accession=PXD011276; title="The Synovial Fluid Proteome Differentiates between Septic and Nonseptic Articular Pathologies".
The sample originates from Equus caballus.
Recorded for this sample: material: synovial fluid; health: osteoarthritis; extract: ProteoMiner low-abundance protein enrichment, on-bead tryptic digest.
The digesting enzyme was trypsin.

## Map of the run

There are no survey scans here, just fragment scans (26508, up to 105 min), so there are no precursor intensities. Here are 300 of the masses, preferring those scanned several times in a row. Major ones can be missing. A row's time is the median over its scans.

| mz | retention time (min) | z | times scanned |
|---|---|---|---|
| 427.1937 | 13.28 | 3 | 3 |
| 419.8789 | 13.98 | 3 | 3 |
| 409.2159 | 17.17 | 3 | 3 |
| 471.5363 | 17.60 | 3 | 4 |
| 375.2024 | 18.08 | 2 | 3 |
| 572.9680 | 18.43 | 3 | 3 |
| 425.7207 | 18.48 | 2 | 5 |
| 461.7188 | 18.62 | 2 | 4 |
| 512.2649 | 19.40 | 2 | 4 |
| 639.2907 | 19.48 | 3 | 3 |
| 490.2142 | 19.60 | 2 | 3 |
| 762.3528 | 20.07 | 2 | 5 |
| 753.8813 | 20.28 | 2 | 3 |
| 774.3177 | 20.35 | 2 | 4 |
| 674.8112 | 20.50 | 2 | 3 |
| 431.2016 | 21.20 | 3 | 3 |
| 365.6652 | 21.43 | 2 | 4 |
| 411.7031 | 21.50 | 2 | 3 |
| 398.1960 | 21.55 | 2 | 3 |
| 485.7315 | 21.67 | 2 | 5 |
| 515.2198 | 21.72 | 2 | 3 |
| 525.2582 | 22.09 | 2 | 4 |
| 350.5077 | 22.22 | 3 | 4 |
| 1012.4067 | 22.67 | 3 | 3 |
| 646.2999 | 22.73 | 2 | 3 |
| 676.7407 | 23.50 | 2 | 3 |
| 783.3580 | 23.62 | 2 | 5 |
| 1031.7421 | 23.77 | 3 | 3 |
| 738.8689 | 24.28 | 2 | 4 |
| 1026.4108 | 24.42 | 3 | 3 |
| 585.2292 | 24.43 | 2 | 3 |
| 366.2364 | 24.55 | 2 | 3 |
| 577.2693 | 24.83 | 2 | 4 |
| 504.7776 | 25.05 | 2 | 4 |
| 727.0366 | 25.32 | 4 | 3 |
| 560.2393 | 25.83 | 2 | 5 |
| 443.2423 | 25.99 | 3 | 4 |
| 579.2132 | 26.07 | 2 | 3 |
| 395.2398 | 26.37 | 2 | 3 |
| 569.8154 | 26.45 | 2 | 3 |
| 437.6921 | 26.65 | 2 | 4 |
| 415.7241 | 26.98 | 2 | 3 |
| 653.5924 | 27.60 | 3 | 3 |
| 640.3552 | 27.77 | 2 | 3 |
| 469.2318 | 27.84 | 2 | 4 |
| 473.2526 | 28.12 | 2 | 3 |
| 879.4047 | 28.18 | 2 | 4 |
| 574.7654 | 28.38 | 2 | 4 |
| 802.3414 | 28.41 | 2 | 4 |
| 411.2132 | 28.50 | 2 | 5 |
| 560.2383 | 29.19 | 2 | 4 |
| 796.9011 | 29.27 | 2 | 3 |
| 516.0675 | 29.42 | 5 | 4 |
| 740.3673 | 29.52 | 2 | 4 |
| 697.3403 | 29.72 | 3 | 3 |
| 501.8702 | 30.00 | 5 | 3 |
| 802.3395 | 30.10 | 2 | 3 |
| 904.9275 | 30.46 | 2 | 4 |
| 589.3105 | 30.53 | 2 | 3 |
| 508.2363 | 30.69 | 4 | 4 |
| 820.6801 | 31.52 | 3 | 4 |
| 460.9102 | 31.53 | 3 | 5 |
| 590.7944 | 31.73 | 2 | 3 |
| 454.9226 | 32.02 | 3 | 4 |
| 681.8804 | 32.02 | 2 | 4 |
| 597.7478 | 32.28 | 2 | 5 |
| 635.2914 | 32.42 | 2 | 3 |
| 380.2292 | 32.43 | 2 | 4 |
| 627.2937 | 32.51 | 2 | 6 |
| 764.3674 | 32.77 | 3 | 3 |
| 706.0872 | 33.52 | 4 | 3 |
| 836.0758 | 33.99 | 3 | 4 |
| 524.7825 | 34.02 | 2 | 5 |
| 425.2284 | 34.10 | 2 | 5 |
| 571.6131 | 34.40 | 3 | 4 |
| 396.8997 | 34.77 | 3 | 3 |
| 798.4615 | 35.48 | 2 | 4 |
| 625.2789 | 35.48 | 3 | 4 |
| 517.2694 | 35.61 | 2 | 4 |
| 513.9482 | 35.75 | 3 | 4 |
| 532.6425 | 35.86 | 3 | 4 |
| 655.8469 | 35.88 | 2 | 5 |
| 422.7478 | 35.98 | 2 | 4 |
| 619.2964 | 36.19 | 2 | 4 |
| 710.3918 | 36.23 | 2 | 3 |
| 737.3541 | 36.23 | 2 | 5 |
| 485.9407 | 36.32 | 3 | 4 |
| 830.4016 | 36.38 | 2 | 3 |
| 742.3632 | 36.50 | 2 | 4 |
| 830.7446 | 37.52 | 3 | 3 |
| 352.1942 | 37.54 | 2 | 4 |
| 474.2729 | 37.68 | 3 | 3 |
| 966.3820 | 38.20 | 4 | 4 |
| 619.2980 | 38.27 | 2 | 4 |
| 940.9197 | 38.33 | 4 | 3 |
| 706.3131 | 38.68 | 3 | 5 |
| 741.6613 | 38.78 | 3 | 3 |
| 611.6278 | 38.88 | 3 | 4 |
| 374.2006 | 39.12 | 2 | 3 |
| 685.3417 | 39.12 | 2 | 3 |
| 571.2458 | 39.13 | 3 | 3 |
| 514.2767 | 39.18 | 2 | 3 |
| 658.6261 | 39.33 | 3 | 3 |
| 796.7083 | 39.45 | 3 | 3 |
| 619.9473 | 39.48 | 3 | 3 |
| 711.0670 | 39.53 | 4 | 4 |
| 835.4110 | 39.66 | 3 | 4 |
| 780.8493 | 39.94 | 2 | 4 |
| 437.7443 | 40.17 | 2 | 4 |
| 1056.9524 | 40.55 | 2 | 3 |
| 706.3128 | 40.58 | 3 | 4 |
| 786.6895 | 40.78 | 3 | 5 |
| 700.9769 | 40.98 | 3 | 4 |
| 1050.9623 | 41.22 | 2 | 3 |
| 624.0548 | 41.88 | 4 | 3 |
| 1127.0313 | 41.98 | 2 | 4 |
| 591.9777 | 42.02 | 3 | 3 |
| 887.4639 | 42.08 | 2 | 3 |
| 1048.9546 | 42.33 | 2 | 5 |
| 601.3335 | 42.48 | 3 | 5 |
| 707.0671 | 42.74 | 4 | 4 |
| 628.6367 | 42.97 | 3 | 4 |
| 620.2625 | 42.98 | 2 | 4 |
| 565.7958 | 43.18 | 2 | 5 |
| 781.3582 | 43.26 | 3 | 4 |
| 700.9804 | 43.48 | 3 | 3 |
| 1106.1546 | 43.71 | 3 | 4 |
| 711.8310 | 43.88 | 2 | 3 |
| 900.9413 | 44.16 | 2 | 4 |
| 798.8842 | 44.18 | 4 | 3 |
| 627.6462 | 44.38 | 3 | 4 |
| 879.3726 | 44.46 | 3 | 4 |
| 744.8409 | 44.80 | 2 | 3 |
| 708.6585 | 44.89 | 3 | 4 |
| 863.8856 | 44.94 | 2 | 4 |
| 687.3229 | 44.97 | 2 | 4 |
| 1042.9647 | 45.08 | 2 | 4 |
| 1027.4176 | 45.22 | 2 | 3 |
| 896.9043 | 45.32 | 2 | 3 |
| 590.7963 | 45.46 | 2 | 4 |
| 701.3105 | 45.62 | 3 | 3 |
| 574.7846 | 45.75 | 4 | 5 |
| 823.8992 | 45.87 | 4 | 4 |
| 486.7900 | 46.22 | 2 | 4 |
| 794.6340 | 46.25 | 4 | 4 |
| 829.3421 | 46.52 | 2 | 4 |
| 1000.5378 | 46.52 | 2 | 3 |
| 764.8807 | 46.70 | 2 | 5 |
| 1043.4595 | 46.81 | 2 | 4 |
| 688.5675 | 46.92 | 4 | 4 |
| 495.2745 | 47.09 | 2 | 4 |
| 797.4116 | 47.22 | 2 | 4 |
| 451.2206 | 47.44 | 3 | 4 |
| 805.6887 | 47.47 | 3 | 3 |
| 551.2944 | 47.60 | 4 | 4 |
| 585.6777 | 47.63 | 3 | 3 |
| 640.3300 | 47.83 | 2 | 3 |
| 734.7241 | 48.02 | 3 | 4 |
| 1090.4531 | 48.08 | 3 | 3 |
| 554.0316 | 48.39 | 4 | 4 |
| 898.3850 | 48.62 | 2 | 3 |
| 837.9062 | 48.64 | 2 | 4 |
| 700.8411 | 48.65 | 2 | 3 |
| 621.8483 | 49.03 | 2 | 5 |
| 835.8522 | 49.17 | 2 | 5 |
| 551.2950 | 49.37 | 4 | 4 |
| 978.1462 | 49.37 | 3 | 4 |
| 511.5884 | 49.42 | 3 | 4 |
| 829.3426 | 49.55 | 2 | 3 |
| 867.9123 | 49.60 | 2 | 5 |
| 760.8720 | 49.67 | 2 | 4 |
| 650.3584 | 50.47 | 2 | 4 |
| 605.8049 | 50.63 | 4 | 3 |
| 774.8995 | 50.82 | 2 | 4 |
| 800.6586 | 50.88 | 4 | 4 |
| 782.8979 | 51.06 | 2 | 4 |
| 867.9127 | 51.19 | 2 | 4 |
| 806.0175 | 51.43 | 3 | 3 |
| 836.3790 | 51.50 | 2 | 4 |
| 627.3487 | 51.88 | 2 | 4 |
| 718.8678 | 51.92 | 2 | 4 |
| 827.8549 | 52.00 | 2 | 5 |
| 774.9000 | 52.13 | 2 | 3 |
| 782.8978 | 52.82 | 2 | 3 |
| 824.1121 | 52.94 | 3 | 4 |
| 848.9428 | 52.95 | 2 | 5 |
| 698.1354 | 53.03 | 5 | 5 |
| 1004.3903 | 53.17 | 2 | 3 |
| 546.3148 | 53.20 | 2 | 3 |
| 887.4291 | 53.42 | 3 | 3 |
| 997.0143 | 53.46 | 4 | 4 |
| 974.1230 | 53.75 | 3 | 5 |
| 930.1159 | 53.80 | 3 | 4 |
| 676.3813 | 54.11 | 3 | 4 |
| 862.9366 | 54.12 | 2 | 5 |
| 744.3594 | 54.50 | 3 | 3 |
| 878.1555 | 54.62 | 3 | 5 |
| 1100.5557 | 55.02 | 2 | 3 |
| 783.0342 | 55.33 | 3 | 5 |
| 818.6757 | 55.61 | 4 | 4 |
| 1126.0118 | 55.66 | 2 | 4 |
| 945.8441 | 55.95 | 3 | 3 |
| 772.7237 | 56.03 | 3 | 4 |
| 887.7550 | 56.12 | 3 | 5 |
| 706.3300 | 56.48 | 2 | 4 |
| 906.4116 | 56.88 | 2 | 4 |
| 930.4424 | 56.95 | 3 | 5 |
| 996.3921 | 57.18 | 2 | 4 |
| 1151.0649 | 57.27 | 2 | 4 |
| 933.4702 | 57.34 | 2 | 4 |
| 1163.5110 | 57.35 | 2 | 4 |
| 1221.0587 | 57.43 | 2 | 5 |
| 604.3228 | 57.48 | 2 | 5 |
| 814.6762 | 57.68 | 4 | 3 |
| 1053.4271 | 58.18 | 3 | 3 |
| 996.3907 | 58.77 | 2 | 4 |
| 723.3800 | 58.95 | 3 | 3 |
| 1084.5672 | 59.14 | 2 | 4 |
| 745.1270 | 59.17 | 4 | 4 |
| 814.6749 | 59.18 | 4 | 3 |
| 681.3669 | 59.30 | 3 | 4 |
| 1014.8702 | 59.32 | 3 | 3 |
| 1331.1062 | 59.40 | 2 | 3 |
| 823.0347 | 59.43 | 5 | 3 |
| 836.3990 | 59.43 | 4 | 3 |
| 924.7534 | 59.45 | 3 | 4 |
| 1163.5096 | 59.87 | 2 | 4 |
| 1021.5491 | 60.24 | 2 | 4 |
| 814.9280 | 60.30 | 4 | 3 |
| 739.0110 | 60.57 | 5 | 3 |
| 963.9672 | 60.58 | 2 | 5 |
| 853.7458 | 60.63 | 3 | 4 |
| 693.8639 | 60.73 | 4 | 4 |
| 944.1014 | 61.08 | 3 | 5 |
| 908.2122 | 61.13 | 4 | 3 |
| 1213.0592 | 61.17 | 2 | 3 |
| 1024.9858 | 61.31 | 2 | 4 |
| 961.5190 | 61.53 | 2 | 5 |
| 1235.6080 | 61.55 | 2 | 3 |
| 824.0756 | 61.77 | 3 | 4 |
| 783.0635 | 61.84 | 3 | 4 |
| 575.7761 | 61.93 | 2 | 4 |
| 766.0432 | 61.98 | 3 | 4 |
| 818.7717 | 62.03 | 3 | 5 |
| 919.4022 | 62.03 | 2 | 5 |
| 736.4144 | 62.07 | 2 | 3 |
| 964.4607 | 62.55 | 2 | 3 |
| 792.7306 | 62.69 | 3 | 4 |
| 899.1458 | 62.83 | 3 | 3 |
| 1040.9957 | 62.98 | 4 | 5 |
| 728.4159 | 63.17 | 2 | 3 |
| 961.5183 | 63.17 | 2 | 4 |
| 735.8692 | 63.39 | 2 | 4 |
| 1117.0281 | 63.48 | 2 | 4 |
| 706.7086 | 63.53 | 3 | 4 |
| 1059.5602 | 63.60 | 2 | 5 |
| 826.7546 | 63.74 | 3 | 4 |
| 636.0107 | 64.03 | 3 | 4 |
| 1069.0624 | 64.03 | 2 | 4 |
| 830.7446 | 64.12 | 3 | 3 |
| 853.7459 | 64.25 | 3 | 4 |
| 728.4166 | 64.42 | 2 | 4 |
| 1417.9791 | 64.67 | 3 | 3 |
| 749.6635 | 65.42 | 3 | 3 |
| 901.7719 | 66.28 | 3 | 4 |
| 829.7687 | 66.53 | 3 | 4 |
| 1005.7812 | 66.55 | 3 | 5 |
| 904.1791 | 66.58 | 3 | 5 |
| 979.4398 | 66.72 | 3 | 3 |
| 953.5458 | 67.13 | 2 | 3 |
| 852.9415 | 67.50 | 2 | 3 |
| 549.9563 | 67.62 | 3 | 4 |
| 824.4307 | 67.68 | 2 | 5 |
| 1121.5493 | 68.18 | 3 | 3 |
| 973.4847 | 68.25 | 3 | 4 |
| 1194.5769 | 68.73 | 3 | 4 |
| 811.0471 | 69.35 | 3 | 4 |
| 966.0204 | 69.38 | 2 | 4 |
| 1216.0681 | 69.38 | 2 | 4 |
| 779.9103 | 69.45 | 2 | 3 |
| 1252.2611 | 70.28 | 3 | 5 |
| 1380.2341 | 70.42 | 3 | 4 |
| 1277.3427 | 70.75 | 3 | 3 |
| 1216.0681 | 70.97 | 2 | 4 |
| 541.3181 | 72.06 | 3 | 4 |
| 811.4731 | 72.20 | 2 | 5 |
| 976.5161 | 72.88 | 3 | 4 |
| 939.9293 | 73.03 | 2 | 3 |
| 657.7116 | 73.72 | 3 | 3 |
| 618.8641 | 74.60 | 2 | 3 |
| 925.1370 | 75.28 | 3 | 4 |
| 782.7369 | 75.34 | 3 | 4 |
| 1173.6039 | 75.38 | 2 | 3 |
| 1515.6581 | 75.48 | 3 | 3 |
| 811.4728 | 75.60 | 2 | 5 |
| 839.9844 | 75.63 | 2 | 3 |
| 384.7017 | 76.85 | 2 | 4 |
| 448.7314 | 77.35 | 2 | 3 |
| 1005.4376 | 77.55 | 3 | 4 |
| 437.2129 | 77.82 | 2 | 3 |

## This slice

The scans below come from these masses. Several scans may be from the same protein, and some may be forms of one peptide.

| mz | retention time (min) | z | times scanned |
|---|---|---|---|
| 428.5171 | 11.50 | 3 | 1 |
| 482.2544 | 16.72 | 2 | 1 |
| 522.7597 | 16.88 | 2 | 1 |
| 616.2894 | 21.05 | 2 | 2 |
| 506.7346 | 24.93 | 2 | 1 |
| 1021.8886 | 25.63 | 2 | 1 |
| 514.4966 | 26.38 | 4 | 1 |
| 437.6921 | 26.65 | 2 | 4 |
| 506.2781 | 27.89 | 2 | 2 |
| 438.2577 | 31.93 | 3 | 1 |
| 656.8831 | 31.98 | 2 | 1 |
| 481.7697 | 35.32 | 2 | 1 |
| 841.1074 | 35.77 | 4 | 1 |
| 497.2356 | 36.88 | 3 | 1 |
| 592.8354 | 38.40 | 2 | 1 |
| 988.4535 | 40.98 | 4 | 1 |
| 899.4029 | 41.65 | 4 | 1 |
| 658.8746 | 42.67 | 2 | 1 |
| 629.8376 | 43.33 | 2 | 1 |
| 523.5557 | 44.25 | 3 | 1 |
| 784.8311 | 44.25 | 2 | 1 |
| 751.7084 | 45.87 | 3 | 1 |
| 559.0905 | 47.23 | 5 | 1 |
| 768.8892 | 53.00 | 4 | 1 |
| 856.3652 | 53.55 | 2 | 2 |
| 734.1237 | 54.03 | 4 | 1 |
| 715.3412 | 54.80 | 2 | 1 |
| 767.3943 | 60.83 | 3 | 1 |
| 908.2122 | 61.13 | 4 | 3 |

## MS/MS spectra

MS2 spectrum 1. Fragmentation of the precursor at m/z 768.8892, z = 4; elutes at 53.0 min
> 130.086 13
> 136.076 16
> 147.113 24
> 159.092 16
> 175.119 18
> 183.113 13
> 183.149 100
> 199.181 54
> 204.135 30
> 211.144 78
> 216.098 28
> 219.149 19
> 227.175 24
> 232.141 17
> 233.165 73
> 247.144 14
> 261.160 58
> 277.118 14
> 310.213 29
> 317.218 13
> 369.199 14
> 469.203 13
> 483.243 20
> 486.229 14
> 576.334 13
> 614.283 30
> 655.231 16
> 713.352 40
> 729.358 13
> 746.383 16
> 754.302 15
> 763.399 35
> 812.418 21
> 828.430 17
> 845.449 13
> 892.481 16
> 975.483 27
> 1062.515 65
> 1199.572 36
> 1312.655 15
Matched peaks: 175.119 is y1 +R, 232.141 is y2 +G, 369.199 is y3 +H, 483.243 is y4 +N, 614.283 is y5 +M, 713.352 is y6 +V, 812.418 is y7 +V, 975.483 is y8 +Y, 1062.515 is y9 +S, 1199.572 is y10 +H, 1312.655 is y11 +L, 261.160 is b2 +IF, 746.383 is b7, 845.449 is b8 +V, 729.358 is b7-NH3, 828.430 is b8-NH3, 233.165 is a2, 183.149 is internal-PI-CO, 211.144 is internal-PI, 216.098 is internal-SQ, 219.149 is internal-FV-CO, 247.144 is internal-FV, 277.118 is internal-FE, 310.213 is internal-VPI, 136.076 is Imm-Y
Peptide call: IFVGNSQVPIVFENTDLHSYVVMNHGR
Conf.: near certain, 99%
From: Nidogen-1 (NID1, F6XH19)

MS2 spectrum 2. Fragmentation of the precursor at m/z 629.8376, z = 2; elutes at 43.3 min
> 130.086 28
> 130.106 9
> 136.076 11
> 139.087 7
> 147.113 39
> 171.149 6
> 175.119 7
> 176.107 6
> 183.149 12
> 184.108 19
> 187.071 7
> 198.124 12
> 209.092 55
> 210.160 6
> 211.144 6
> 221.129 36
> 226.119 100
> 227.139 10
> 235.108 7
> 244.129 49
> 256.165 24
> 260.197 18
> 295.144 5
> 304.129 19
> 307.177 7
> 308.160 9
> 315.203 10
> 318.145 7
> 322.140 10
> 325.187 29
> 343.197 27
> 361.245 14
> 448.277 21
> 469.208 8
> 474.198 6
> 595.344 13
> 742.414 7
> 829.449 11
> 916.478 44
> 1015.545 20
Matched peaks: 147.113 is y1 +K, 260.197 is y2 +L, 361.245 is y3 +T, 448.277 is y4 +S, 595.344 is y5 +F, 742.414 is y6 +F, 829.449 is y7 +S, 916.478 is y8 +S, 1015.545 is y9 +V, 244.129 is b2 +DK, 343.197 is b3 +V, 130.086 is y1-NH3, 226.119 is b2-H2O, 325.187 is b3-H2O, 315.203 is a3, 235.108 is internal-SF, 295.144 is internal-FF, 304.129 is internal-SSF-H2O, 322.140 is internal-SSF, 469.208 is internal-SSFF
Peptide call: DKVSSFFSTLK
Conf.: near certain, 99%
From: Apolipoprotein A-IV (APOA4, A0A5F5PEE6)

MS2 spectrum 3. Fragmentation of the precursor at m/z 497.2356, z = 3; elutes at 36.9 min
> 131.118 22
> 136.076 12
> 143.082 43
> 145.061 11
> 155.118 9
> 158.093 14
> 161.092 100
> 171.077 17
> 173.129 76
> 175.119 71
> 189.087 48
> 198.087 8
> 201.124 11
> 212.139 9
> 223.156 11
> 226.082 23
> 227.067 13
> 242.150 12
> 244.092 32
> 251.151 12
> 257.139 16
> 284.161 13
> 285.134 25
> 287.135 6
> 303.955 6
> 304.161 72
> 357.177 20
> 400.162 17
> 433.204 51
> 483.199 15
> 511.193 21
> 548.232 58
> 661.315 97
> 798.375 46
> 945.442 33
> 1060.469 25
Matched peaks: 175.119 is y1 +R, 304.161 is y2 +E, 433.204 is y3 +E, 548.232 is y4 +D, 661.315 is y5 +L, 798.375 is y6 +H, 945.442 is y7 +F, 1060.469 is y8 +D, 189.087 is b2 +TS, 158.093 is y1-NH3, 287.135 is y2-NH3, 171.077 is b2-H2O, 284.161 is b3-H2O, 161.092 is a2, 173.129 is internal-SL-CO, 201.124 is internal-SL, 223.156 is internal-HL-CO, 242.150 is internal-LQ, 244.092 is internal-QD, 251.151 is internal-HL, 257.139 is internal-FH-CO, 285.134 is internal-FH, 357.177 is internal-LQD, 400.162 is internal-DFH
Peptide call: TSLQDFHLDEER
Conf.: near certain, 99%
From: Serpin family F member 1 (SERPINF1, A0A9L0TIY3)

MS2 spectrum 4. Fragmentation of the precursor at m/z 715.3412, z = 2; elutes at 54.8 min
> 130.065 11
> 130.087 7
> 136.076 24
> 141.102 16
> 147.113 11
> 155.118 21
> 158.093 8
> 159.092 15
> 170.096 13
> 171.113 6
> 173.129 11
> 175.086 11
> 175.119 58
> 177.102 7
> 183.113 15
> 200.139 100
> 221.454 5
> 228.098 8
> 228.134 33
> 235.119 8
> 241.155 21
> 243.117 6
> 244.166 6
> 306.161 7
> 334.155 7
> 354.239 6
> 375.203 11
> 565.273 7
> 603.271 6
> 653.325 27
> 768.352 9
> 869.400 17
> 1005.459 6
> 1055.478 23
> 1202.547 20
Matched peaks: 175.119 is y1 +R, 653.325 is y5, 768.352 is y6 +D, 869.400 is y7 +T, 1055.478 is y8 +W, 1202.547 is y9 +F, 228.134 is b2 +NI, 375.203 is b3 +F, 158.093 is y1-NH3, 200.139 is a2, 306.161 is internal-FW-CO, 334.155 is internal-FW, 136.076 is Imm-Y, 159.092 is Imm-W
Peptide call: NIFWTDSYLDR
Conf.: near certain, 99%
From: Nidogen-1 (NID1, F6XH19)

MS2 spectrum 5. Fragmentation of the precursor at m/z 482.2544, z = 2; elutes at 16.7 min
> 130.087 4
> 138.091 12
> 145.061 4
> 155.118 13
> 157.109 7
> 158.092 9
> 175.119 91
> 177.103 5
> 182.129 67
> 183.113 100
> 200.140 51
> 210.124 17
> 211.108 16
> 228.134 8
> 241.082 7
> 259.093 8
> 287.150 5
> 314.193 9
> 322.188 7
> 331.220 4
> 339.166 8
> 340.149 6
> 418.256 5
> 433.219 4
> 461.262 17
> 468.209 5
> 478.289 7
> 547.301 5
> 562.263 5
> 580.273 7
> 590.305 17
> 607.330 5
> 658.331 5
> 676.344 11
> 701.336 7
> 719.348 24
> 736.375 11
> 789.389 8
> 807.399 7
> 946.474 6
Matched peaks: 175.119 is y1 +R, 331.220 is y2 +R, 478.289 is y3 +F, 607.330 is y4 +E, 736.375 is y5 +E, 228.134 is b2 +QV, 789.389 is b6, 157.109 is y1-H2O, 158.092 is y1-NH3, 314.193 is y2-NH3, 461.262 is y3-NH3, 590.305 is y4-NH3, 719.348 is y5-NH3, 210.124 is b2-H2O, 211.108 is b2-NH3, 339.166 is b3-H2O, 340.149 is b3-NH3, 468.209 is b4-H2O, 200.140 is a2, 241.082 is internal-EE-H2O, 259.093 is internal-EE, 433.219 is internal-EFR, 562.263 is internal-EEFR
Peptide call: QVEEFRR
Conf.: near certain, 99%
From: Apolipoprotein A-IV (APOA4, A0A5F5PEE6)

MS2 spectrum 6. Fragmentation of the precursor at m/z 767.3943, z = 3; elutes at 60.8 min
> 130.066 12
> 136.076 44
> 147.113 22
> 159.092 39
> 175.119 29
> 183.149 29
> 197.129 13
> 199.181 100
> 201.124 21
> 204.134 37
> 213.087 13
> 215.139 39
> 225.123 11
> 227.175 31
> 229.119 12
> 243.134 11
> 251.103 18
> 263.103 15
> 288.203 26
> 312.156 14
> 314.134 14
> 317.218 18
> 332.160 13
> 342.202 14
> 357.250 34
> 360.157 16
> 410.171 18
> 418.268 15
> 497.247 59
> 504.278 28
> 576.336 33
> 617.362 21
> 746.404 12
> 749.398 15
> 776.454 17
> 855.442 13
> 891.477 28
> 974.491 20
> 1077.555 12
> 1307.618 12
Matched peaks: 175.119 is y1 +R, 288.203 is y2 +L, 504.278 is y4 +SE, 617.362 is y5 +I, 746.404 is y6 +E, 974.491 is y8 +NN, 243.134 is b2 +EI, 1077.555 is y19-NH3 2+, 225.123 is b2-H2O, 312.156 is b3-H2O, 215.139 is a2, 314.134 is internal-PDT, 342.202 is internal-LLD
Peptide call: EISPDTTLLDLQNNEISELR
Conf.: very likely, 90%
From: Biglycan (BGN, O46403)

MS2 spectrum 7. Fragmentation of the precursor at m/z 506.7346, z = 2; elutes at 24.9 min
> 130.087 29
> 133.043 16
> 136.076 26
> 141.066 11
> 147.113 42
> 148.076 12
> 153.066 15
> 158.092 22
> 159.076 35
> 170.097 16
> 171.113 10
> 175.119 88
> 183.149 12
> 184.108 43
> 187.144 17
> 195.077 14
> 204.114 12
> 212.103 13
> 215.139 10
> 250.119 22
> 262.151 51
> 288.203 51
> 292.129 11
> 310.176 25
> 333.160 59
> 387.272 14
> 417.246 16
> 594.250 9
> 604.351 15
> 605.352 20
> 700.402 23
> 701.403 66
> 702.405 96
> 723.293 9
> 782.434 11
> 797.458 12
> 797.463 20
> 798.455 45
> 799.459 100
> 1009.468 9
Matched peaks: 175.119 is y1 +R, 288.203 is y2 +L, 417.246 is y3 +E, 158.092 is y1-NH3, 723.293 is y6-H2O
Peptide call: ISANADELR with an aluminium ion in place of three protons (+23.958 Da) (unlocalised)
Conf.: long shot, 30%
From: Apolipoprotein A-IV (APOA4, A0A5F5PEE6), if the peptide is right

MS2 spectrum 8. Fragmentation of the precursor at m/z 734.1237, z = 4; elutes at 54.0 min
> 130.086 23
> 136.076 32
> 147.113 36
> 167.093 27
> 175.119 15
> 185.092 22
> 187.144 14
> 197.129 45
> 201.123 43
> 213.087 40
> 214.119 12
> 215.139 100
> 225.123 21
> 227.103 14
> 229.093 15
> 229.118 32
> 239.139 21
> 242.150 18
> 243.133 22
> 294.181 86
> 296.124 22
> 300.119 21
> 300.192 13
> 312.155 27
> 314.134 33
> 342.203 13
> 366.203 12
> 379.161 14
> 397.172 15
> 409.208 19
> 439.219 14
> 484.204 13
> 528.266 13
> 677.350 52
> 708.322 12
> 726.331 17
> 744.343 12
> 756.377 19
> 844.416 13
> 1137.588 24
Matched peaks: 147.113 is y1 +K, 294.181 is y2 +F, 409.208 is y3 +D, 1137.588 is y9, 243.133 is b2 +EI, 744.343 is b7, 130.086 is y1-NH3, 225.123 is b2-H2O, 312.155 is b3-H2O, 726.331 is b7-H2O, 215.139 is a2, 296.124 is internal-PDT-H2O, 300.119 is internal-SPD, 314.134 is internal-PDT, 342.203 is internal-LLD, 528.266 is internal-PDTTL
Peptide call: EISPDTTLLDLQNNEISELRKDDFK
Conf.: very likely, 90%
From: Biglycan (BGN, O46403)

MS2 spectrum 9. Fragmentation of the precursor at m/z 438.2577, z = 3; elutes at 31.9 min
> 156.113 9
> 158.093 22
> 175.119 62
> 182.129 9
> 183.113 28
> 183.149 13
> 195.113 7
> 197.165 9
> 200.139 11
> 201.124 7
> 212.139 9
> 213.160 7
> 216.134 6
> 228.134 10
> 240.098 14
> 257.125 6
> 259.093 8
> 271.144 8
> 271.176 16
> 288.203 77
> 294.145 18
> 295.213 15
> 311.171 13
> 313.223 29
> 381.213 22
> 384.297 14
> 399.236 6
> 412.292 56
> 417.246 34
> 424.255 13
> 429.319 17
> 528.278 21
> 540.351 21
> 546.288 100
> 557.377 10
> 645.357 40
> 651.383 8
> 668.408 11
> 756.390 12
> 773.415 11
Matched peaks: 175.119 is y1 +R, 288.203 is y2 +L, 417.246 is y3 +E, 546.288 is y4 +E, 645.357 is y5 +V, 773.415 is y6 +Q, 200.139 is b2 +KA, 313.223 is b3 +L, 412.292 is b4 +V, 540.351 is b5 +Q, 668.408 is b6 +Q, 158.093 is y1-NH3, 271.176 is y2-NH3, 399.236 is y3-H2O, 528.278 is y4-H2O, 756.390 is y6-NH3, 182.129 is b2-H2O, 183.113 is b2-NH3, 295.213 is b3-H2O, 651.383 is b6-NH3, 384.297 is a4, 213.160 is internal-LV, 228.134 is internal-VQ, 257.125 is internal-QQ, 259.093 is internal-EE
Peptide call: KALVQQVEELR
Conf.: near certain, 99%
From: Apolipoprotein A-IV (APOA4, A0A5F5PEE6)

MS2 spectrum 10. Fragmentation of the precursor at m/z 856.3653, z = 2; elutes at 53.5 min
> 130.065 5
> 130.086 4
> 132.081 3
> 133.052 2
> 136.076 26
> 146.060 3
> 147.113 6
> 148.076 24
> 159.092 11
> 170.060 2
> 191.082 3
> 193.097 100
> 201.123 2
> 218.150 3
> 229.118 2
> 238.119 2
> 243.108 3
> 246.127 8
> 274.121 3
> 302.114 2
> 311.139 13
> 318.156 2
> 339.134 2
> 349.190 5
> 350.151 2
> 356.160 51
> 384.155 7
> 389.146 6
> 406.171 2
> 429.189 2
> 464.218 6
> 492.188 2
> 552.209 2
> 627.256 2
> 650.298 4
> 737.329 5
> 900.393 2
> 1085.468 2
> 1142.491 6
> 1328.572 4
Matched peaks: 147.113 is y1 +K, 218.150 is y2 +A, 349.190 is y3 +M, 464.218 is y4 +D, 650.298 is y5 +W, 737.329 is y6 +S, 900.393 is y7 +Y, 1085.468 is y9 +GQ, 1142.491 is y10 +G, 1328.572 is y11 +W, 384.155 is b2 +[+57.0215]-YY, 627.256 is b4 +WG, 130.086 is y1-NH3, 201.123 is y2-NH3, 193.097 is a1, 356.160 is a2, 243.108 is internal-GGQ, 274.121 is internal-SW, 302.114 is internal-WD, 350.151 is internal-YW, 389.146 is internal-SWD, 406.171 is internal-GGQY, 429.189 is internal-WGGQ, 552.209 is internal-YSWD, 136.076 is Imm-Y, 159.092 is Imm-W
Peptide call: [+57.0215]-YYWGGQYSWDMAK
Conf.: likely, 75%
From: Fibrinogen beta chain (FGB, F6PH38), if the peptide is right

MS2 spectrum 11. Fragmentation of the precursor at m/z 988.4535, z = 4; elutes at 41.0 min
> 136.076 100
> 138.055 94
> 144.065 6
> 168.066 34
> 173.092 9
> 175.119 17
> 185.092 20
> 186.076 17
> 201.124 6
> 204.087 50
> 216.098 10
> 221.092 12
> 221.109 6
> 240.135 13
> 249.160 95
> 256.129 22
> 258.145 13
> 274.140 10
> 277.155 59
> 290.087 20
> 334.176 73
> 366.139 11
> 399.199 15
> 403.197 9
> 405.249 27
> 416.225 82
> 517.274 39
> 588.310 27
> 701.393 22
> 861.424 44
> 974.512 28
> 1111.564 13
Matched peaks: 175.119 is y1 +R, 416.225 is y4 +PGS, 517.274 is y5 +T, 588.310 is y6 +A, 701.393 is y7 +L, 861.424 is y8 +C[+57.0215], 974.512 is y9 +L, 1111.564 is y10 +H, 277.155 is b2 +LY, 334.176 is b3 +G, 399.199 is y4-NH3, 249.160 is a2, 173.092 is internal-TA, 201.124 is internal-VT, 216.098 is internal-SQ, 221.092 is internal-YG, 240.135 is internal-GVT-H2O, 256.129 is internal-TPG, 258.145 is internal-GVT, 274.140 is internal-TTA, 136.076 is Imm-Y
Peptide call: LYGVTTALSQC[+57.0215]PQGHNYC[+57.0215]SVNNGGC[+57.0215]THLC[+57.0215]LATPGSR
Conf.: very likely, 90%
From: Nidogen-1 (NID1, F6XH19)

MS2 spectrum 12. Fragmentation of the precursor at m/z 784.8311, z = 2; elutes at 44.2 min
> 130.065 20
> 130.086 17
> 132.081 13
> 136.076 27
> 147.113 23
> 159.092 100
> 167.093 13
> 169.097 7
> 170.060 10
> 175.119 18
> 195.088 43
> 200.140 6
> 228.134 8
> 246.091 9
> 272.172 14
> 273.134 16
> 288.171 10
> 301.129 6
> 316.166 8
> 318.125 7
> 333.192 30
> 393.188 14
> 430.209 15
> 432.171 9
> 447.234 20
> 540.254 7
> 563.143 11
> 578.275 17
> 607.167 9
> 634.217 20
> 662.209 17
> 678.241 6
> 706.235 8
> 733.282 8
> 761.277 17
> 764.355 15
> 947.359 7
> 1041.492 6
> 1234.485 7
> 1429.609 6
Matched peaks: 147.113 is y1 +K, 333.192 is y2 +W, 447.234 is y3 +N, 578.275 is y4 +M, 764.355 is y5 +W, 195.088 is b2 +HG, 607.167 is b6, 706.235 is b7 +V, 130.086 is y1-NH3, 316.166 is y2-NH3, 430.209 is y3-NH3, 167.093 is a2, 678.241 is a7, 246.091 is internal-MN, 273.134 is internal-NW-CO, 301.129 is internal-NW, 318.125 is internal-WM, 432.171 is internal-WMN, 159.092 is Imm-W
Peptide call: HGTDDGVVWMNWK with an aluminium ion in place of three protons (+23.958 Da) (unlocalised)
Conf.: very likely, 90%
From: Fibrinogen beta chain (FGB, F6PH38)

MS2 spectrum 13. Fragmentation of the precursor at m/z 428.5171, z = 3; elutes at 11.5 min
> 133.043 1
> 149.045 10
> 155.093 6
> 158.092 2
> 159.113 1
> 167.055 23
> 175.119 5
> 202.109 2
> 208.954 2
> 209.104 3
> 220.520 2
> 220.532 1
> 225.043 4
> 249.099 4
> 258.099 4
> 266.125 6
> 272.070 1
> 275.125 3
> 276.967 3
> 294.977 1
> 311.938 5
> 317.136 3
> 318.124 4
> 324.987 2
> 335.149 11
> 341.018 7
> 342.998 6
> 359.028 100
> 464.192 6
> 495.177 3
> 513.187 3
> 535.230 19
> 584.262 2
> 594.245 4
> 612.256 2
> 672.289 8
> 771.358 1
Matched peaks: 175.119 is y1 +R, 335.149 is y2 +C[+57.0215], 464.192 is y3 +E, 535.230 is y4 +A, 672.289 is y5 +H, 771.358 is y6 +V, 266.125 is b2 +HQ, 513.187 is b4 +C[+57.0215]S, 612.256 is b5 +V, 158.092 is y1-NH3, 317.136 is y2-H2O, 318.124 is y2-NH3, 249.099 is b2-NH3, 495.177 is b4-H2O, 594.245 is b5-H2O, 584.262 is a5, 133.043 is Imm-C(cam)
Peptide call: HQC[+57.0215]SVHAEC[+57.0215]R
Conf.: near certain, 99%
From: Nidogen-1 (NID1, F6XH19)

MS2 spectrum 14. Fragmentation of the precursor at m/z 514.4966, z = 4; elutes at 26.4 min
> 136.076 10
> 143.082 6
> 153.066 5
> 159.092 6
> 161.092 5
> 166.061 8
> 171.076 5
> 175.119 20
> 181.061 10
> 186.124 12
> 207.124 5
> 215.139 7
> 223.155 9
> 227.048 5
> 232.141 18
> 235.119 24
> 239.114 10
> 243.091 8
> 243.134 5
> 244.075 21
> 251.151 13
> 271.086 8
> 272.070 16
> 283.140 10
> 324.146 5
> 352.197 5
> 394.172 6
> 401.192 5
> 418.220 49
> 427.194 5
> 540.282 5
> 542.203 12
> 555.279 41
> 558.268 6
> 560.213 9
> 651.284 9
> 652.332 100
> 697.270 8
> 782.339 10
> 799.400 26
Matched peaks: 175.119 is y1 +R, 232.141 is y2 +G, 418.220 is y3 +W, 555.279 is y4 +H, 652.332 is y5 +P, 799.400 is y6 +F, 401.192 is y3-NH3, 271.086 is b2-H2O, 272.070 is b2-NH3, 560.213 is b5-H2O, 697.270 is b6-H2O, 186.124 is internal-GK, 207.124 is internal-PH-CO, 215.139 is internal-LE-CO, 223.155 is internal-HL-CO, 235.119 is internal-PH, 239.114 is internal-TH, 243.134 is internal-LE, 251.151 is internal-HL, 324.146 is internal-HW, 352.197 is internal-THL, 427.194 is internal-TSTH, 159.092 is Imm-W
Peptide call: QC[+57.0215]TSTHLENGKFPHWGR
Conf.: toss-up, 40%

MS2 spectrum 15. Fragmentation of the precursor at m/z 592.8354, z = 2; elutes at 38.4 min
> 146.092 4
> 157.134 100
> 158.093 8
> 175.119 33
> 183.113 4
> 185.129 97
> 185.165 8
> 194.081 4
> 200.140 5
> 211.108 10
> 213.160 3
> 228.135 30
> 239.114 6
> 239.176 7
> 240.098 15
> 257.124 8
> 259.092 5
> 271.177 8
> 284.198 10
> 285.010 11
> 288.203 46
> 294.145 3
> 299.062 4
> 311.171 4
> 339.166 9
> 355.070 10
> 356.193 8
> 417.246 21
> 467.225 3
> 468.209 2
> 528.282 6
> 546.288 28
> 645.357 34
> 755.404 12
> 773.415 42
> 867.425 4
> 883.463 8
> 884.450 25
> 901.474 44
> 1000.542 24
Against scan 9, this peptide measures about 128.10 Da lighter. Shared peaks include that scan's y1, y2, y3, y4, y5 and y6. Shifted by that mass: scan 9's b3 to 185.129 (b2 here), b4 to 284.198 (b3 here).
Matched peaks: 175.119 is y1 +R, 288.203 is y2 +L, 417.246 is y3 +E, 546.288 is y4 +E, 645.357 is y5 +V, 773.415 is y6 +Q, 901.474 is y7 +Q, 1000.542 is y8 +V, 185.129 is b2 +AL, 284.198 is b3 +V, 158.093 is y1-NH3, 271.177 is y2-NH3, 528.282 is y4-H2O, 755.404 is y6-H2O, 883.463 is y7-H2O, 884.450 is y7-NH3, 157.134 is a2, 185.165 is internal-LV-CO, 200.140 is internal-VQ-CO, 213.160 is internal-LV, 228.135 is internal-VQ, 257.124 is internal-QQ, 259.092 is internal-EE, 356.193 is internal-VQQ
Peptide call: ALVQQVEELR
Conf.: near certain, 99%
From: Apolipoprotein A-IV (APOA4, A0A5F5PEE6)

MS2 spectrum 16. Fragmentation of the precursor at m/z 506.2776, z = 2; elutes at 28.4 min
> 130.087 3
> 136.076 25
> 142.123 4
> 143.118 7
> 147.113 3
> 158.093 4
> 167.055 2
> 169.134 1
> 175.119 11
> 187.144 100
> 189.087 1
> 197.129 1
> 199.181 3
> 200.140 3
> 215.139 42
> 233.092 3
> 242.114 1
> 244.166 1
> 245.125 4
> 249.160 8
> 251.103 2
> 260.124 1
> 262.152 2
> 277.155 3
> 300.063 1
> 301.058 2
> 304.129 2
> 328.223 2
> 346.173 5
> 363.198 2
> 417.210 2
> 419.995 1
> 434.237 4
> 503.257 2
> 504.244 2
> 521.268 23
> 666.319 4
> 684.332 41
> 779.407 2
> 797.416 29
Matched peaks: 175.119 is y1 +R, 262.152 is y2 +S, 363.198 is y3 +T, 434.237 is y4 +A, 521.268 is y5 +S, 684.332 is y6 +Y, 797.416 is y7 +I, 215.139 is b2 +TL, 328.223 is b3 +I, 158.093 is y1-NH3, 245.125 is y2-NH3, 346.173 is y3-NH3, 417.210 is y4-NH3, 503.257 is y5-H2O, 504.244 is y5-NH3, 666.319 is y6-H2O, 779.407 is y7-H2O, 197.129 is b2-H2O, 187.144 is a2, 189.087 is internal-TS, 233.092 is internal-YS-H2O, 242.114 is internal-SAT-H2O, 249.160 is internal-IY-CO, 251.103 is internal-YS, 260.124 is internal-SAT, 277.155 is internal-IY, 136.076 is Imm-Y
Peptide call: TLIYSATSR
Conf.: likely, 75%

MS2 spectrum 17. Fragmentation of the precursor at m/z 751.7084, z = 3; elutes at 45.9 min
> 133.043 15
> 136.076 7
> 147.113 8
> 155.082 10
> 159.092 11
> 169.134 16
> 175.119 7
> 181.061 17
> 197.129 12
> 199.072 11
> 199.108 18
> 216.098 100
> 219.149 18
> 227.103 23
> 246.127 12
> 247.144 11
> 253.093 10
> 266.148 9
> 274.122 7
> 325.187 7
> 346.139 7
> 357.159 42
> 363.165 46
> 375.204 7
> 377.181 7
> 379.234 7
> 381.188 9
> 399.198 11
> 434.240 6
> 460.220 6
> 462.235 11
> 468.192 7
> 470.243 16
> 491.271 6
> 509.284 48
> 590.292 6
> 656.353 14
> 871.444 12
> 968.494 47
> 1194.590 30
Matched peaks: 147.113 is y1 +K, 509.284 is y5, 656.353 is y6 +F, 871.444 is y9 +GSA, 968.494 is y10 +P, 1194.590 is y12 +PE, 216.098 is b2 +SQ, 363.165 is b3 +F, 462.235 is b4 +V, 590.292 is b5 +Q, 399.198 is y8-NH3 2+, 199.072 is b2-NH3, 346.139 is b3-NH3, 434.240 is a4, 155.082 is internal-PG, 169.134 is internal-PV-CO, 197.129 is internal-PV, 199.108 is internal-PE-CO, 219.149 is internal-FV-CO, 227.103 is internal-PE, 246.127 is internal-C[+57.0215]L-CO, 247.144 is internal-FV, 274.122 is internal-C[+57.0215]L, 325.187 is internal-VQP, 357.159 is internal-PVC[+57.0215], 375.204 is internal-QFV, 460.220 is internal-PGSAF, 470.243 is internal-PVC[+57.0215]L, 133.043 is Imm-C(cam)
Peptide call: SQFVQPVC[+57.0215]LPEPGSAFPAGHK
Conf.: near certain, 99%
From: Serine protease HGFAC (HGFAC, A0A3Q2HCG1)

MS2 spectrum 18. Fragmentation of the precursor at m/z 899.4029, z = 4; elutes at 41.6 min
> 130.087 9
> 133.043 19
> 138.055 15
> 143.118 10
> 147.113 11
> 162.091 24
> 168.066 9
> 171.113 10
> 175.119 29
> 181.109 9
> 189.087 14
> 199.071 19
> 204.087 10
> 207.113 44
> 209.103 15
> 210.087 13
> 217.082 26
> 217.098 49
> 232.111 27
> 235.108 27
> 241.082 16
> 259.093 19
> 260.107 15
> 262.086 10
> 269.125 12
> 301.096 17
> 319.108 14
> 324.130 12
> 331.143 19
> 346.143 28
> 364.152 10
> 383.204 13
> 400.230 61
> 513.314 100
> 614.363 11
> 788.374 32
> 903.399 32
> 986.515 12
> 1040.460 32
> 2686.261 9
Matched peaks: 175.119 is y1 +R, 400.230 is y3 +PQ, 513.314 is y4 +I, 788.374 is y6 +C[+57.0215]D, 903.399 is y7 +D, 1040.460 is y8 +H, 235.108 is b2 +FS, 364.152 is b3 +E, 383.204 is y3-NH3, 217.098 is b2-H2O, 346.143 is b3-H2O, 207.113 is a2, 143.118 is internal-VA-CO, 171.113 is internal-VA, 189.087 is internal-SE-CO, 199.071 is internal-SE-H2O, 217.082 is internal-SE, 232.111 is internal-C[+57.0215]V-CO, 241.082 is internal-EE-H2O, 259.093 is internal-EE, 260.107 is internal-C[+57.0215]V, 262.086 is internal-TC[+57.0215], 301.096 is internal-GTC[+57.0215]-H2O, 319.108 is internal-GTC[+57.0215], 331.143 is internal-C[+57.0215]VA, 133.043 is Imm-C(cam)
Peptide call: FSEEGTC[+57.0215]VAVVDERPINYC[+57.0215]ASGLHDC[+57.0215]DIPQR
Conf.: very likely, 90%
From: Nidogen-1 (NID1, F6XH19)

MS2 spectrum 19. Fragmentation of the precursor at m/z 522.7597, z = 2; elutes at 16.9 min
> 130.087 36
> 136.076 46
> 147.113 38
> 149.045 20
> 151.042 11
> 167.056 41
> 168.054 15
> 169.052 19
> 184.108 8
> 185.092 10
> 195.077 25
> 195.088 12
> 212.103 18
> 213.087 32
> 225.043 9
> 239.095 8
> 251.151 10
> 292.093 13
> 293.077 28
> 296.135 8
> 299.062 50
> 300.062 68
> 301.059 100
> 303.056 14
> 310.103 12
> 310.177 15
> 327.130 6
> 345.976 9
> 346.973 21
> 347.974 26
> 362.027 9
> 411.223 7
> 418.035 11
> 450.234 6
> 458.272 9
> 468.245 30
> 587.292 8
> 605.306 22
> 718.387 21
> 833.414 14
Matched peaks: 147.113 is y1 +K, 310.177 is y2 +Y, 411.223 is y3 +T, 468.245 is y4 +G, 605.306 is y5 +H, 718.387 is y6 +I, 833.414 is y7 +D, 212.103 is b2 +NP, 327.130 is b3 +D, 130.087 is y1-NH3, 450.234 is y4-H2O, 587.292 is y5-H2O, 195.077 is b2-NH3, 310.103 is b3-NH3, 184.108 is a2, 296.135 is internal-HGT, 136.076 is Imm-Y
Peptide call: NPDIHGTYK
Conf.: near certain, 99%
From: Serpin family F member 1 (SERPINF1, A0A9L0TIY3)

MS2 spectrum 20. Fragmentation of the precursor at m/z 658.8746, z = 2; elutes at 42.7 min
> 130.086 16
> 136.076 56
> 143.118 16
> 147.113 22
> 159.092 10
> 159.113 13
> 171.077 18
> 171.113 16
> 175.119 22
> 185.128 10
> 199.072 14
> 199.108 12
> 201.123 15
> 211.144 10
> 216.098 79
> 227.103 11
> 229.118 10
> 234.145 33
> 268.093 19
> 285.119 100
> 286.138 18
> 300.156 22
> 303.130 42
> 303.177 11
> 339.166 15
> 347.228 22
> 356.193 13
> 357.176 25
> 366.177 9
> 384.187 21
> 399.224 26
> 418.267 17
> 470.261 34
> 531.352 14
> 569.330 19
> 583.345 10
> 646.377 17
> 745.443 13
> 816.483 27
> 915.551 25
Matched peaks: 147.113 is y1 +K, 234.145 is y2 +S, 347.228 is y3 +I, 418.267 is y4 +A, 531.352 is y5 +L, 646.377 is y6 +D, 745.443 is y7 +V, 816.483 is y8 +A, 915.551 is y9 +V, 216.098 is b2 +TN, 303.130 is b3 +S, 130.086 is y1-NH3, 199.072 is b2-NH3, 285.119 is b3-H2O, 384.187 is b4-H2O, 143.118 is internal-VA-CO, 171.113 is internal-VA, 185.128 is internal-LA, 201.123 is internal-IS, 229.118 is internal-DL, 286.138 is internal-AVD, 300.156 is internal-DLA, 399.224 is internal-AVDL
Peptide call: TNSVVAVDLAISK
Conf.: near certain, 99%
From: Nidogen-1 (NID1, F6XH19)

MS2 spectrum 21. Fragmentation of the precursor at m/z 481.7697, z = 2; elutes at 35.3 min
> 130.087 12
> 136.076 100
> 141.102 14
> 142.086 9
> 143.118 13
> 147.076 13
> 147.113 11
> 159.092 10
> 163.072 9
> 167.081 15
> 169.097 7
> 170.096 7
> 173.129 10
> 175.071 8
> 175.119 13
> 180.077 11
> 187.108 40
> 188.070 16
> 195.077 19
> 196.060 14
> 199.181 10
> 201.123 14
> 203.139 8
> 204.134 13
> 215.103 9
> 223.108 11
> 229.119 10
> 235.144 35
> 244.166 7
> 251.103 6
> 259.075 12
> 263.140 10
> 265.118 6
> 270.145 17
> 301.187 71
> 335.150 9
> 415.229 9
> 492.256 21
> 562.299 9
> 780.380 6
Matched peaks: nothing assigned
Peptide call: not identified

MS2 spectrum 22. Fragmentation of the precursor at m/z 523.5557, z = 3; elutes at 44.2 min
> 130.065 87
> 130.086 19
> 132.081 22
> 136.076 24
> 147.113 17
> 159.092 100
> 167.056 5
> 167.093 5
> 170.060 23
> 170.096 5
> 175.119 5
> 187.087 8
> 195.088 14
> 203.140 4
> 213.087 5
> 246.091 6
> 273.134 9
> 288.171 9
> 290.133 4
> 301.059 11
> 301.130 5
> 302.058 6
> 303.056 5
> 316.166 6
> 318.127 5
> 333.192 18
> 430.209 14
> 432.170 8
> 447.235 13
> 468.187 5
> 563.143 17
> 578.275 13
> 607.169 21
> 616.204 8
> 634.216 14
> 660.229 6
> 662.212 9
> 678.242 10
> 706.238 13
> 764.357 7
The same neutral mass as scan 12, in a different charge state and at about the same time. Recurring here: that scan's b2, b6, b7, y1, y2, y3, y4 and y5.
Matched peaks: 147.113 is y1 +K, 333.192 is y2 +W, 447.235 is y3 +N, 578.275 is y4 +M, 764.357 is y5 +W, 195.088 is b2 +HG, 607.169 is b6, 706.238 is b7 +V, 130.086 is y1-NH3, 316.166 is y2-NH3, 430.209 is y3-NH3, 167.093 is a2, 678.242 is a7, 246.091 is internal-MN, 273.134 is internal-NW-CO, 290.133 is internal-WM-CO, 301.130 is internal-NW, 318.127 is internal-WM, 432.170 is internal-WMN, 159.092 is Imm-W
Peptide call: HGTDDGVVWMNWK and an aluminium ion in place of three protons (+23.958 Da), position not fixed by the fragments
Conf.: very likely, 90%
From: Fibrinogen beta chain (FGB, F6PH38)

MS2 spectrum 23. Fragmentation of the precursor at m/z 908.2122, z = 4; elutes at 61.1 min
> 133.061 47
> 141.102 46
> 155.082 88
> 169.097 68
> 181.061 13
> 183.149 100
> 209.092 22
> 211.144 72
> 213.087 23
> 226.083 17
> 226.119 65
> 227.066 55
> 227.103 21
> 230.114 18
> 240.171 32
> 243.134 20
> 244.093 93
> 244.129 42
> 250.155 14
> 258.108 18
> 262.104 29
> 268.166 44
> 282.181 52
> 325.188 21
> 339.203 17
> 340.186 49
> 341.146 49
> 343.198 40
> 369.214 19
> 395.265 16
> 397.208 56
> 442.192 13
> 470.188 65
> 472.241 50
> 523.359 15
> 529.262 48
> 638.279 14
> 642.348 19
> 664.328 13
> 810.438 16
Matched peaks: 133.061 is y1 +N, 262.104 is y2 +E, 472.241 is y4 +PL, 529.262 is y5 +G, 642.348 is y6 +L, 810.438 is y8 +PA, 244.129 is b2 +DK, 343.198 is b3 +V, 664.328 is b6 +SSF, 244.093 is y2-H2O, 226.119 is b2-H2O, 227.103 is b2-NH3, 325.188 is b3-H2O, 268.166 is internal-LGP, 282.181 is internal-PLA, 339.203 is internal-PALG, 340.186 is internal-PLE, 341.146 is internal-PDQ, 395.265 is internal-PLAL, 397.208 is internal-ALPD, 470.188 is internal-PDQE, 638.279 is internal-PDQEPA
Peptide call: DKVSSFFSTLKEESQDKPLALPDQEPALGPLEN
Conf.: very likely, 90%
From: Apolipoprotein A-IV (APOA4, A0A5F5PEE6)

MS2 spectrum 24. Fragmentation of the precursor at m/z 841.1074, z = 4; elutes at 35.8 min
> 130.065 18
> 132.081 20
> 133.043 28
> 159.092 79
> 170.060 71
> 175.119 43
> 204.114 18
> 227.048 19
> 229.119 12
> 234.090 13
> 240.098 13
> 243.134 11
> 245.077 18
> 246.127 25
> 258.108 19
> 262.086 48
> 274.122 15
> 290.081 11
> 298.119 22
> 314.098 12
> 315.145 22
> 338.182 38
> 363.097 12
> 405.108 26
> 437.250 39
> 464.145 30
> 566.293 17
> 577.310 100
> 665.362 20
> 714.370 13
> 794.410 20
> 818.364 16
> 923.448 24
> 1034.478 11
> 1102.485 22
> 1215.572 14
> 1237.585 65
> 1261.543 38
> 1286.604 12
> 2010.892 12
Matched peaks: 175.119 is y1 +R, 577.310 is y5, 714.370 is y6 +H, 1102.485 is y9 +C[+57.0215]NN, 1215.572 is y10 +I, 1286.604 is y11 +A, 2010.892 is y18, 262.086 is b2 +TC[+57.0215], 464.145 is b4 +SD, 234.090 is a2, 363.097 is internal-C[+57.0215]SD, 405.108 is internal-DEC[+57.0215], 133.043 is Imm-C(cam)
Peptide call: TC[+57.0215]SDIDEC[+57.0215]LEQPSVC[+57.0215]GSHAIC[+57.0215]NNHPGTFR
Conf.: very likely, 90%
From: Nidogen-1 (NID1, F6XH19)

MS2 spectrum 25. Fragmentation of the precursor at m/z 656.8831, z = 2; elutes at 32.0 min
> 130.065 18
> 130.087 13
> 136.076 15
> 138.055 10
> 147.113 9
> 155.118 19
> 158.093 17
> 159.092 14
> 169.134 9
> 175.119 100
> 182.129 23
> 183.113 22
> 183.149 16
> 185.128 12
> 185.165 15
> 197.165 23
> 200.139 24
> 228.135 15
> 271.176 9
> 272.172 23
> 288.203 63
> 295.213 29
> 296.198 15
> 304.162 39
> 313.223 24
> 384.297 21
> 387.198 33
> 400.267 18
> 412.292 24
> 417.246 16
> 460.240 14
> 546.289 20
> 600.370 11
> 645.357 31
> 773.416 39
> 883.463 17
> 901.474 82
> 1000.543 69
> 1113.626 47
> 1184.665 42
The same neutral mass as scan 9, at another charge and at about the same time. Shared peaks include scan 9's b3, b4, y1, y2, y3, y4, y5 and y6.
Matched peaks: 175.119 is y1 +R, 288.203 is y2 +L, 417.246 is y3 +E, 546.289 is y4 +E, 645.357 is y5 +V, 773.416 is y6 +Q, 901.474 is y7 +Q, 1000.543 is y8 +V, 1113.626 is y9 +L, 1184.665 is y10 +A, 200.139 is b2 +KA, 313.223 is b3 +L, 412.292 is b4 +V, 158.093 is y1-NH3, 271.176 is y2-NH3, 883.463 is y7-H2O, 182.129 is b2-H2O, 183.113 is b2-NH3, 295.213 is b3-H2O, 296.198 is b3-NH3, 384.297 is a4, 185.128 is internal-AL, 228.135 is internal-VQ
Peptide call: KALVQQVEELR
Conf.: near certain, 99%
From: Apolipoprotein A-IV (APOA4, A0A5F5PEE6)

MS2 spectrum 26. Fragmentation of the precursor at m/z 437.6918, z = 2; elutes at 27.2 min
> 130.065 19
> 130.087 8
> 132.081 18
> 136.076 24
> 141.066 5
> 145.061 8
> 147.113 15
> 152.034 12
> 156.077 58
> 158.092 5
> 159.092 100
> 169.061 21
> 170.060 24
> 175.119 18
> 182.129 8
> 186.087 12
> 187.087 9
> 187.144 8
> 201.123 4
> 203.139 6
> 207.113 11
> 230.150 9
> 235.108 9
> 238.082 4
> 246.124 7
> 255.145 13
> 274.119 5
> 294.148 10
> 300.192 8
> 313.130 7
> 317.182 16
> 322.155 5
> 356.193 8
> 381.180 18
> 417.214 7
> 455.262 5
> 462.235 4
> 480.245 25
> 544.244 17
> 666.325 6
Matched peaks: 147.113 is y1 +K, 294.148 is y2 +M[+15.9949], 381.180 is y3 +S, 544.244 is y4 +Y, 145.061 is b2 +GS, 130.087 is y1-NH3, 230.150 is y2-CH4SO, 317.182 is y3-CH4SO, 480.245 is y4-CH4SO, 666.325 is y5-CH4SO, 313.130 is b3-H2O, 136.076 is Imm-Y, 159.092 is Imm-W
Peptide call: GSWYSM[+15.9949]K
Conf.: near certain, 99%
From: Fibrinogen beta chain (FGB, F6PH38)

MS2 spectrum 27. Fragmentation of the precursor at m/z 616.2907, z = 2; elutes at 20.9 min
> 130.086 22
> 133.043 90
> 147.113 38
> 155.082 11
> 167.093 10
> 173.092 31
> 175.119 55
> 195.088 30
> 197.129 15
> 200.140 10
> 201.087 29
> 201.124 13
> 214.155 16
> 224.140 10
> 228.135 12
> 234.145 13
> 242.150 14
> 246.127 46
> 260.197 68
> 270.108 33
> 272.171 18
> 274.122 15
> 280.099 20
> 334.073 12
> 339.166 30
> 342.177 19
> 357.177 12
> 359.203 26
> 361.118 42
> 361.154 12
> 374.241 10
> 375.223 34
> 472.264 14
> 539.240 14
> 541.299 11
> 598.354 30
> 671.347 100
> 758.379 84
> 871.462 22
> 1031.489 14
Matched peaks: 175.119 is y1 +R, 359.203 is y3 +PS, 671.347 is y6 +PSQ, 758.379 is y7 +S, 871.462 is y8 +L, 1031.489 is y9 +C[+57.0215], 201.087 is b2 +AE, 361.118 is b3 +C[+57.0215], 342.177 is y3-NH3, 173.092 is a2, 361.154 is internal-C[+57.0215]LS, 133.043 is Imm-C(cam)
Peptide call: AEC[+57.0215]LSPSQPSR
Conf.: near certain, 99%
From: Nidogen-1 (NID1, F6XH19)

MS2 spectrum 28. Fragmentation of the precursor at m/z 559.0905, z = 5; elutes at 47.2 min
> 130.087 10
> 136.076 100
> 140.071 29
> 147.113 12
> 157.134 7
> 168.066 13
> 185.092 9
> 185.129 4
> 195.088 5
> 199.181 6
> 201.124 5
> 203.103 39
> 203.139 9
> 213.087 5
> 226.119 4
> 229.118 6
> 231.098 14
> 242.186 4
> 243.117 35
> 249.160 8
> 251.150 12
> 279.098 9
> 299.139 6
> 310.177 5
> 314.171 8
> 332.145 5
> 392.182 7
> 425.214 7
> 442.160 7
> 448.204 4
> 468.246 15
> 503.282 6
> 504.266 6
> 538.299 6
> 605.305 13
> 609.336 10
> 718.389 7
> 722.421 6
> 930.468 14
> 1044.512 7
Relative to scan 19, this peptide measures about 1746.91 Da heavier. Recurring here: that scan's y1, y2, y4, y5 and y6.
Matched peaks: 147.113 is y1 +K, 310.177 is y2 +Y, 468.246 is y4 +GT, 605.305 is y5 +H, 718.389 is y6 +I, 930.468 is y8 +PD, 1044.512 is y9 +N, 231.098 is b2 +TE, 130.087 is y1-NH3, 213.087 is b2-H2O, 203.103 is a2, 157.134 is internal-LA-CO, 185.129 is internal-LA, 195.088 is internal-HG, 201.124 is internal-SI, 229.118 is internal-DL, 242.186 is internal-IK, 251.150 is internal-IH, 279.098 is internal-YD, 392.182 is internal-YDL, 425.214 is internal-SSIH, 442.160 is internal-YYD, 136.076 is Imm-Y
Peptide call: TESSIHLALYYDLIKNPDIHGTYK
Conf.: very likely, 90%
From: Serpin family F member 1 (SERPINF1, A0A9L0TIY3)

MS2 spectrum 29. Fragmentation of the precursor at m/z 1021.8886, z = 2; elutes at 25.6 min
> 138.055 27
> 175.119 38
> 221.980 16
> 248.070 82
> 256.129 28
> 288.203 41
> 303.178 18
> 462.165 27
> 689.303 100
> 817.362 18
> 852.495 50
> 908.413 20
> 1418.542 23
Matched peaks: 175.119 is y1 +R, 303.178 is y2 +Q, 689.303 is y5 +PC[+57.0215]E, 817.362 is y7 +GA, 248.070 is b2 +SC[+57.0215], 462.165 is b4 +VD, 1418.542 is y12-CH4SO
Peptide call: SC[+57.0215]VDVNEC[+57.0215]DM[+15.9949]GAPC[+57.0215]EQR
Conf.: very likely, 90%
From: EGF-containing fibulin-like extracellular matrix protein 2 (EFEMP2, A0A5F5PL54)

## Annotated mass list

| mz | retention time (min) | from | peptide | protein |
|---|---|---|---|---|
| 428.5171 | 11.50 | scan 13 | HQC[+57.0215]SVHAEC[+57.0215]R | NID1 |
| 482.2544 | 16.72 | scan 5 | QVEEFRR | APOA4 |
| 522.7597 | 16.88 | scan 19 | NPDIHGTYK | SERPINF1 |
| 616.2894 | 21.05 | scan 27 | AEC[+57.0215]LSPSQPSR | NID1 |
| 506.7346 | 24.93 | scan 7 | ISANADELR with an aluminium ion in place of three protons (+23.958 Da); the site is not settled (only a guess) | APOA4, if the peptide is right |
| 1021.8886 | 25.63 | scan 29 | SC[+57.0215]VDVNEC[+57.0215]DM[+15.9949]GAPC[+57.0215]EQR | EFEMP2 |
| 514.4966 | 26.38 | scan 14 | QC[+57.0215]TSTHLENGKFPHWGR (only a guess) | - |
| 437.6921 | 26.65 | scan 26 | GSWYSM[+15.9949]K | FGB |
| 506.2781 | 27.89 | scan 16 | TLIYSATSR (uncertain) | - |
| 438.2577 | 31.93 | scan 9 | KALVQQVEELR | APOA4 |
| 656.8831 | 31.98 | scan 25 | KALVQQVEELR | APOA4 |
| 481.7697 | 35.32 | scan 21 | unassigned | - |
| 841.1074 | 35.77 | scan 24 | TC[+57.0215]SDIDEC[+57.0215]LEQPSVC[+57.0215]GSHAIC[+57.0215]NNHPGTFR | NID1 |
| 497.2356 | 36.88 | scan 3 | TSLQDFHLDEER | SERPINF1 |
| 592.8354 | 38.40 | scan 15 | ALVQQVEELR | APOA4 |
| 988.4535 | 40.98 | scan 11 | LYGVTTALSQC[+57.0215]PQGHNYC[+57.0215]SVNNGGC[+57.0215]THLC[+57.0215]LATPGSR | NID1 |
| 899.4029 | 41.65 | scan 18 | FSEEGTC[+57.0215]VAVVDERPINYC[+57.0215]ASGLHDC[+57.0215]DIPQR | NID1 |
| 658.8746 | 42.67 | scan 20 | TNSVVAVDLAISK | NID1 |
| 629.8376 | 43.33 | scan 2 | DKVSSFFSTLK | APOA4 |
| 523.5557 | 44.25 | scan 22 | HGTDDGVVWMNWK + an aluminium ion in place of three protons (+23.958 Da) (site open) | FGB |
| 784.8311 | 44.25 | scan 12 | HGTDDGVVWMNWK plus an aluminium ion in place of three protons (+23.958 Da), site not determined | FGB |
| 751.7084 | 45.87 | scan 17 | SQFVQPVC[+57.0215]LPEPGSAFPAGHK | HGFAC |
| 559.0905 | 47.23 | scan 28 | TESSIHLALYYDLIKNPDIHGTYK | SERPINF1 |
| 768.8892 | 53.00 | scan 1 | IFVGNSQVPIVFENTDLHSYVVMNHGR | NID1 |
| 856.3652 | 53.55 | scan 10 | [+57.0215]-YYWGGQYSWDMAK (uncertain) | FGB, if the peptide is right |
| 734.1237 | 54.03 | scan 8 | EISPDTTLLDLQNNEISELRKDDFK | BGN |
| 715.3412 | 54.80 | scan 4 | NIFWTDSYLDR | NID1 |
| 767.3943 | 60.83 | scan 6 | EISPDTTLLDLQNNEISELR | BGN |
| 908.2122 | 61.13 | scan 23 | DKVSSFFSTLKEESQDKPLALPDQEPALGPLEN | APOA4 |

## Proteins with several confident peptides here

- Scans 1, 4, 11, 13, 18, 20, 24 and 27: 8 peptides of Nidogen-1 (NID1, F6XH19). These scans cover residues 414-423, 461-487, 726-754, 763-793, 1053-1063, 1152-1162, 1189-1201 and 1214-1249 of its 1266 residues.
- Scans 2, 5, 9, 15, 23 and 25: 5 peptides of Apolipoprotein A-IV (APOA4, A0A5F5PEE6). These scans cover residues 299-305, 316-326 and 349-381 of its 381 residues. Scan 7 may belong here too.
- Scans 3, 19 and 28: 3 peptides of Serpin family F member 1 (SERPINF1, A0A9L0TIY3). These scans cover residues 109-132 and 235-246 of its 426 residues.
- Scans 6 and 8: 2 peptides of Biglycan (BGN, O46403). These scans cover residues 91-115 of its 372 residues.
- Scans 12, 22 and 26: 2 peptides of Fibrinogen beta chain (FGB, F6PH38). These scans cover residues 463-482 of its 495 residues. Scan 10 may belong here too.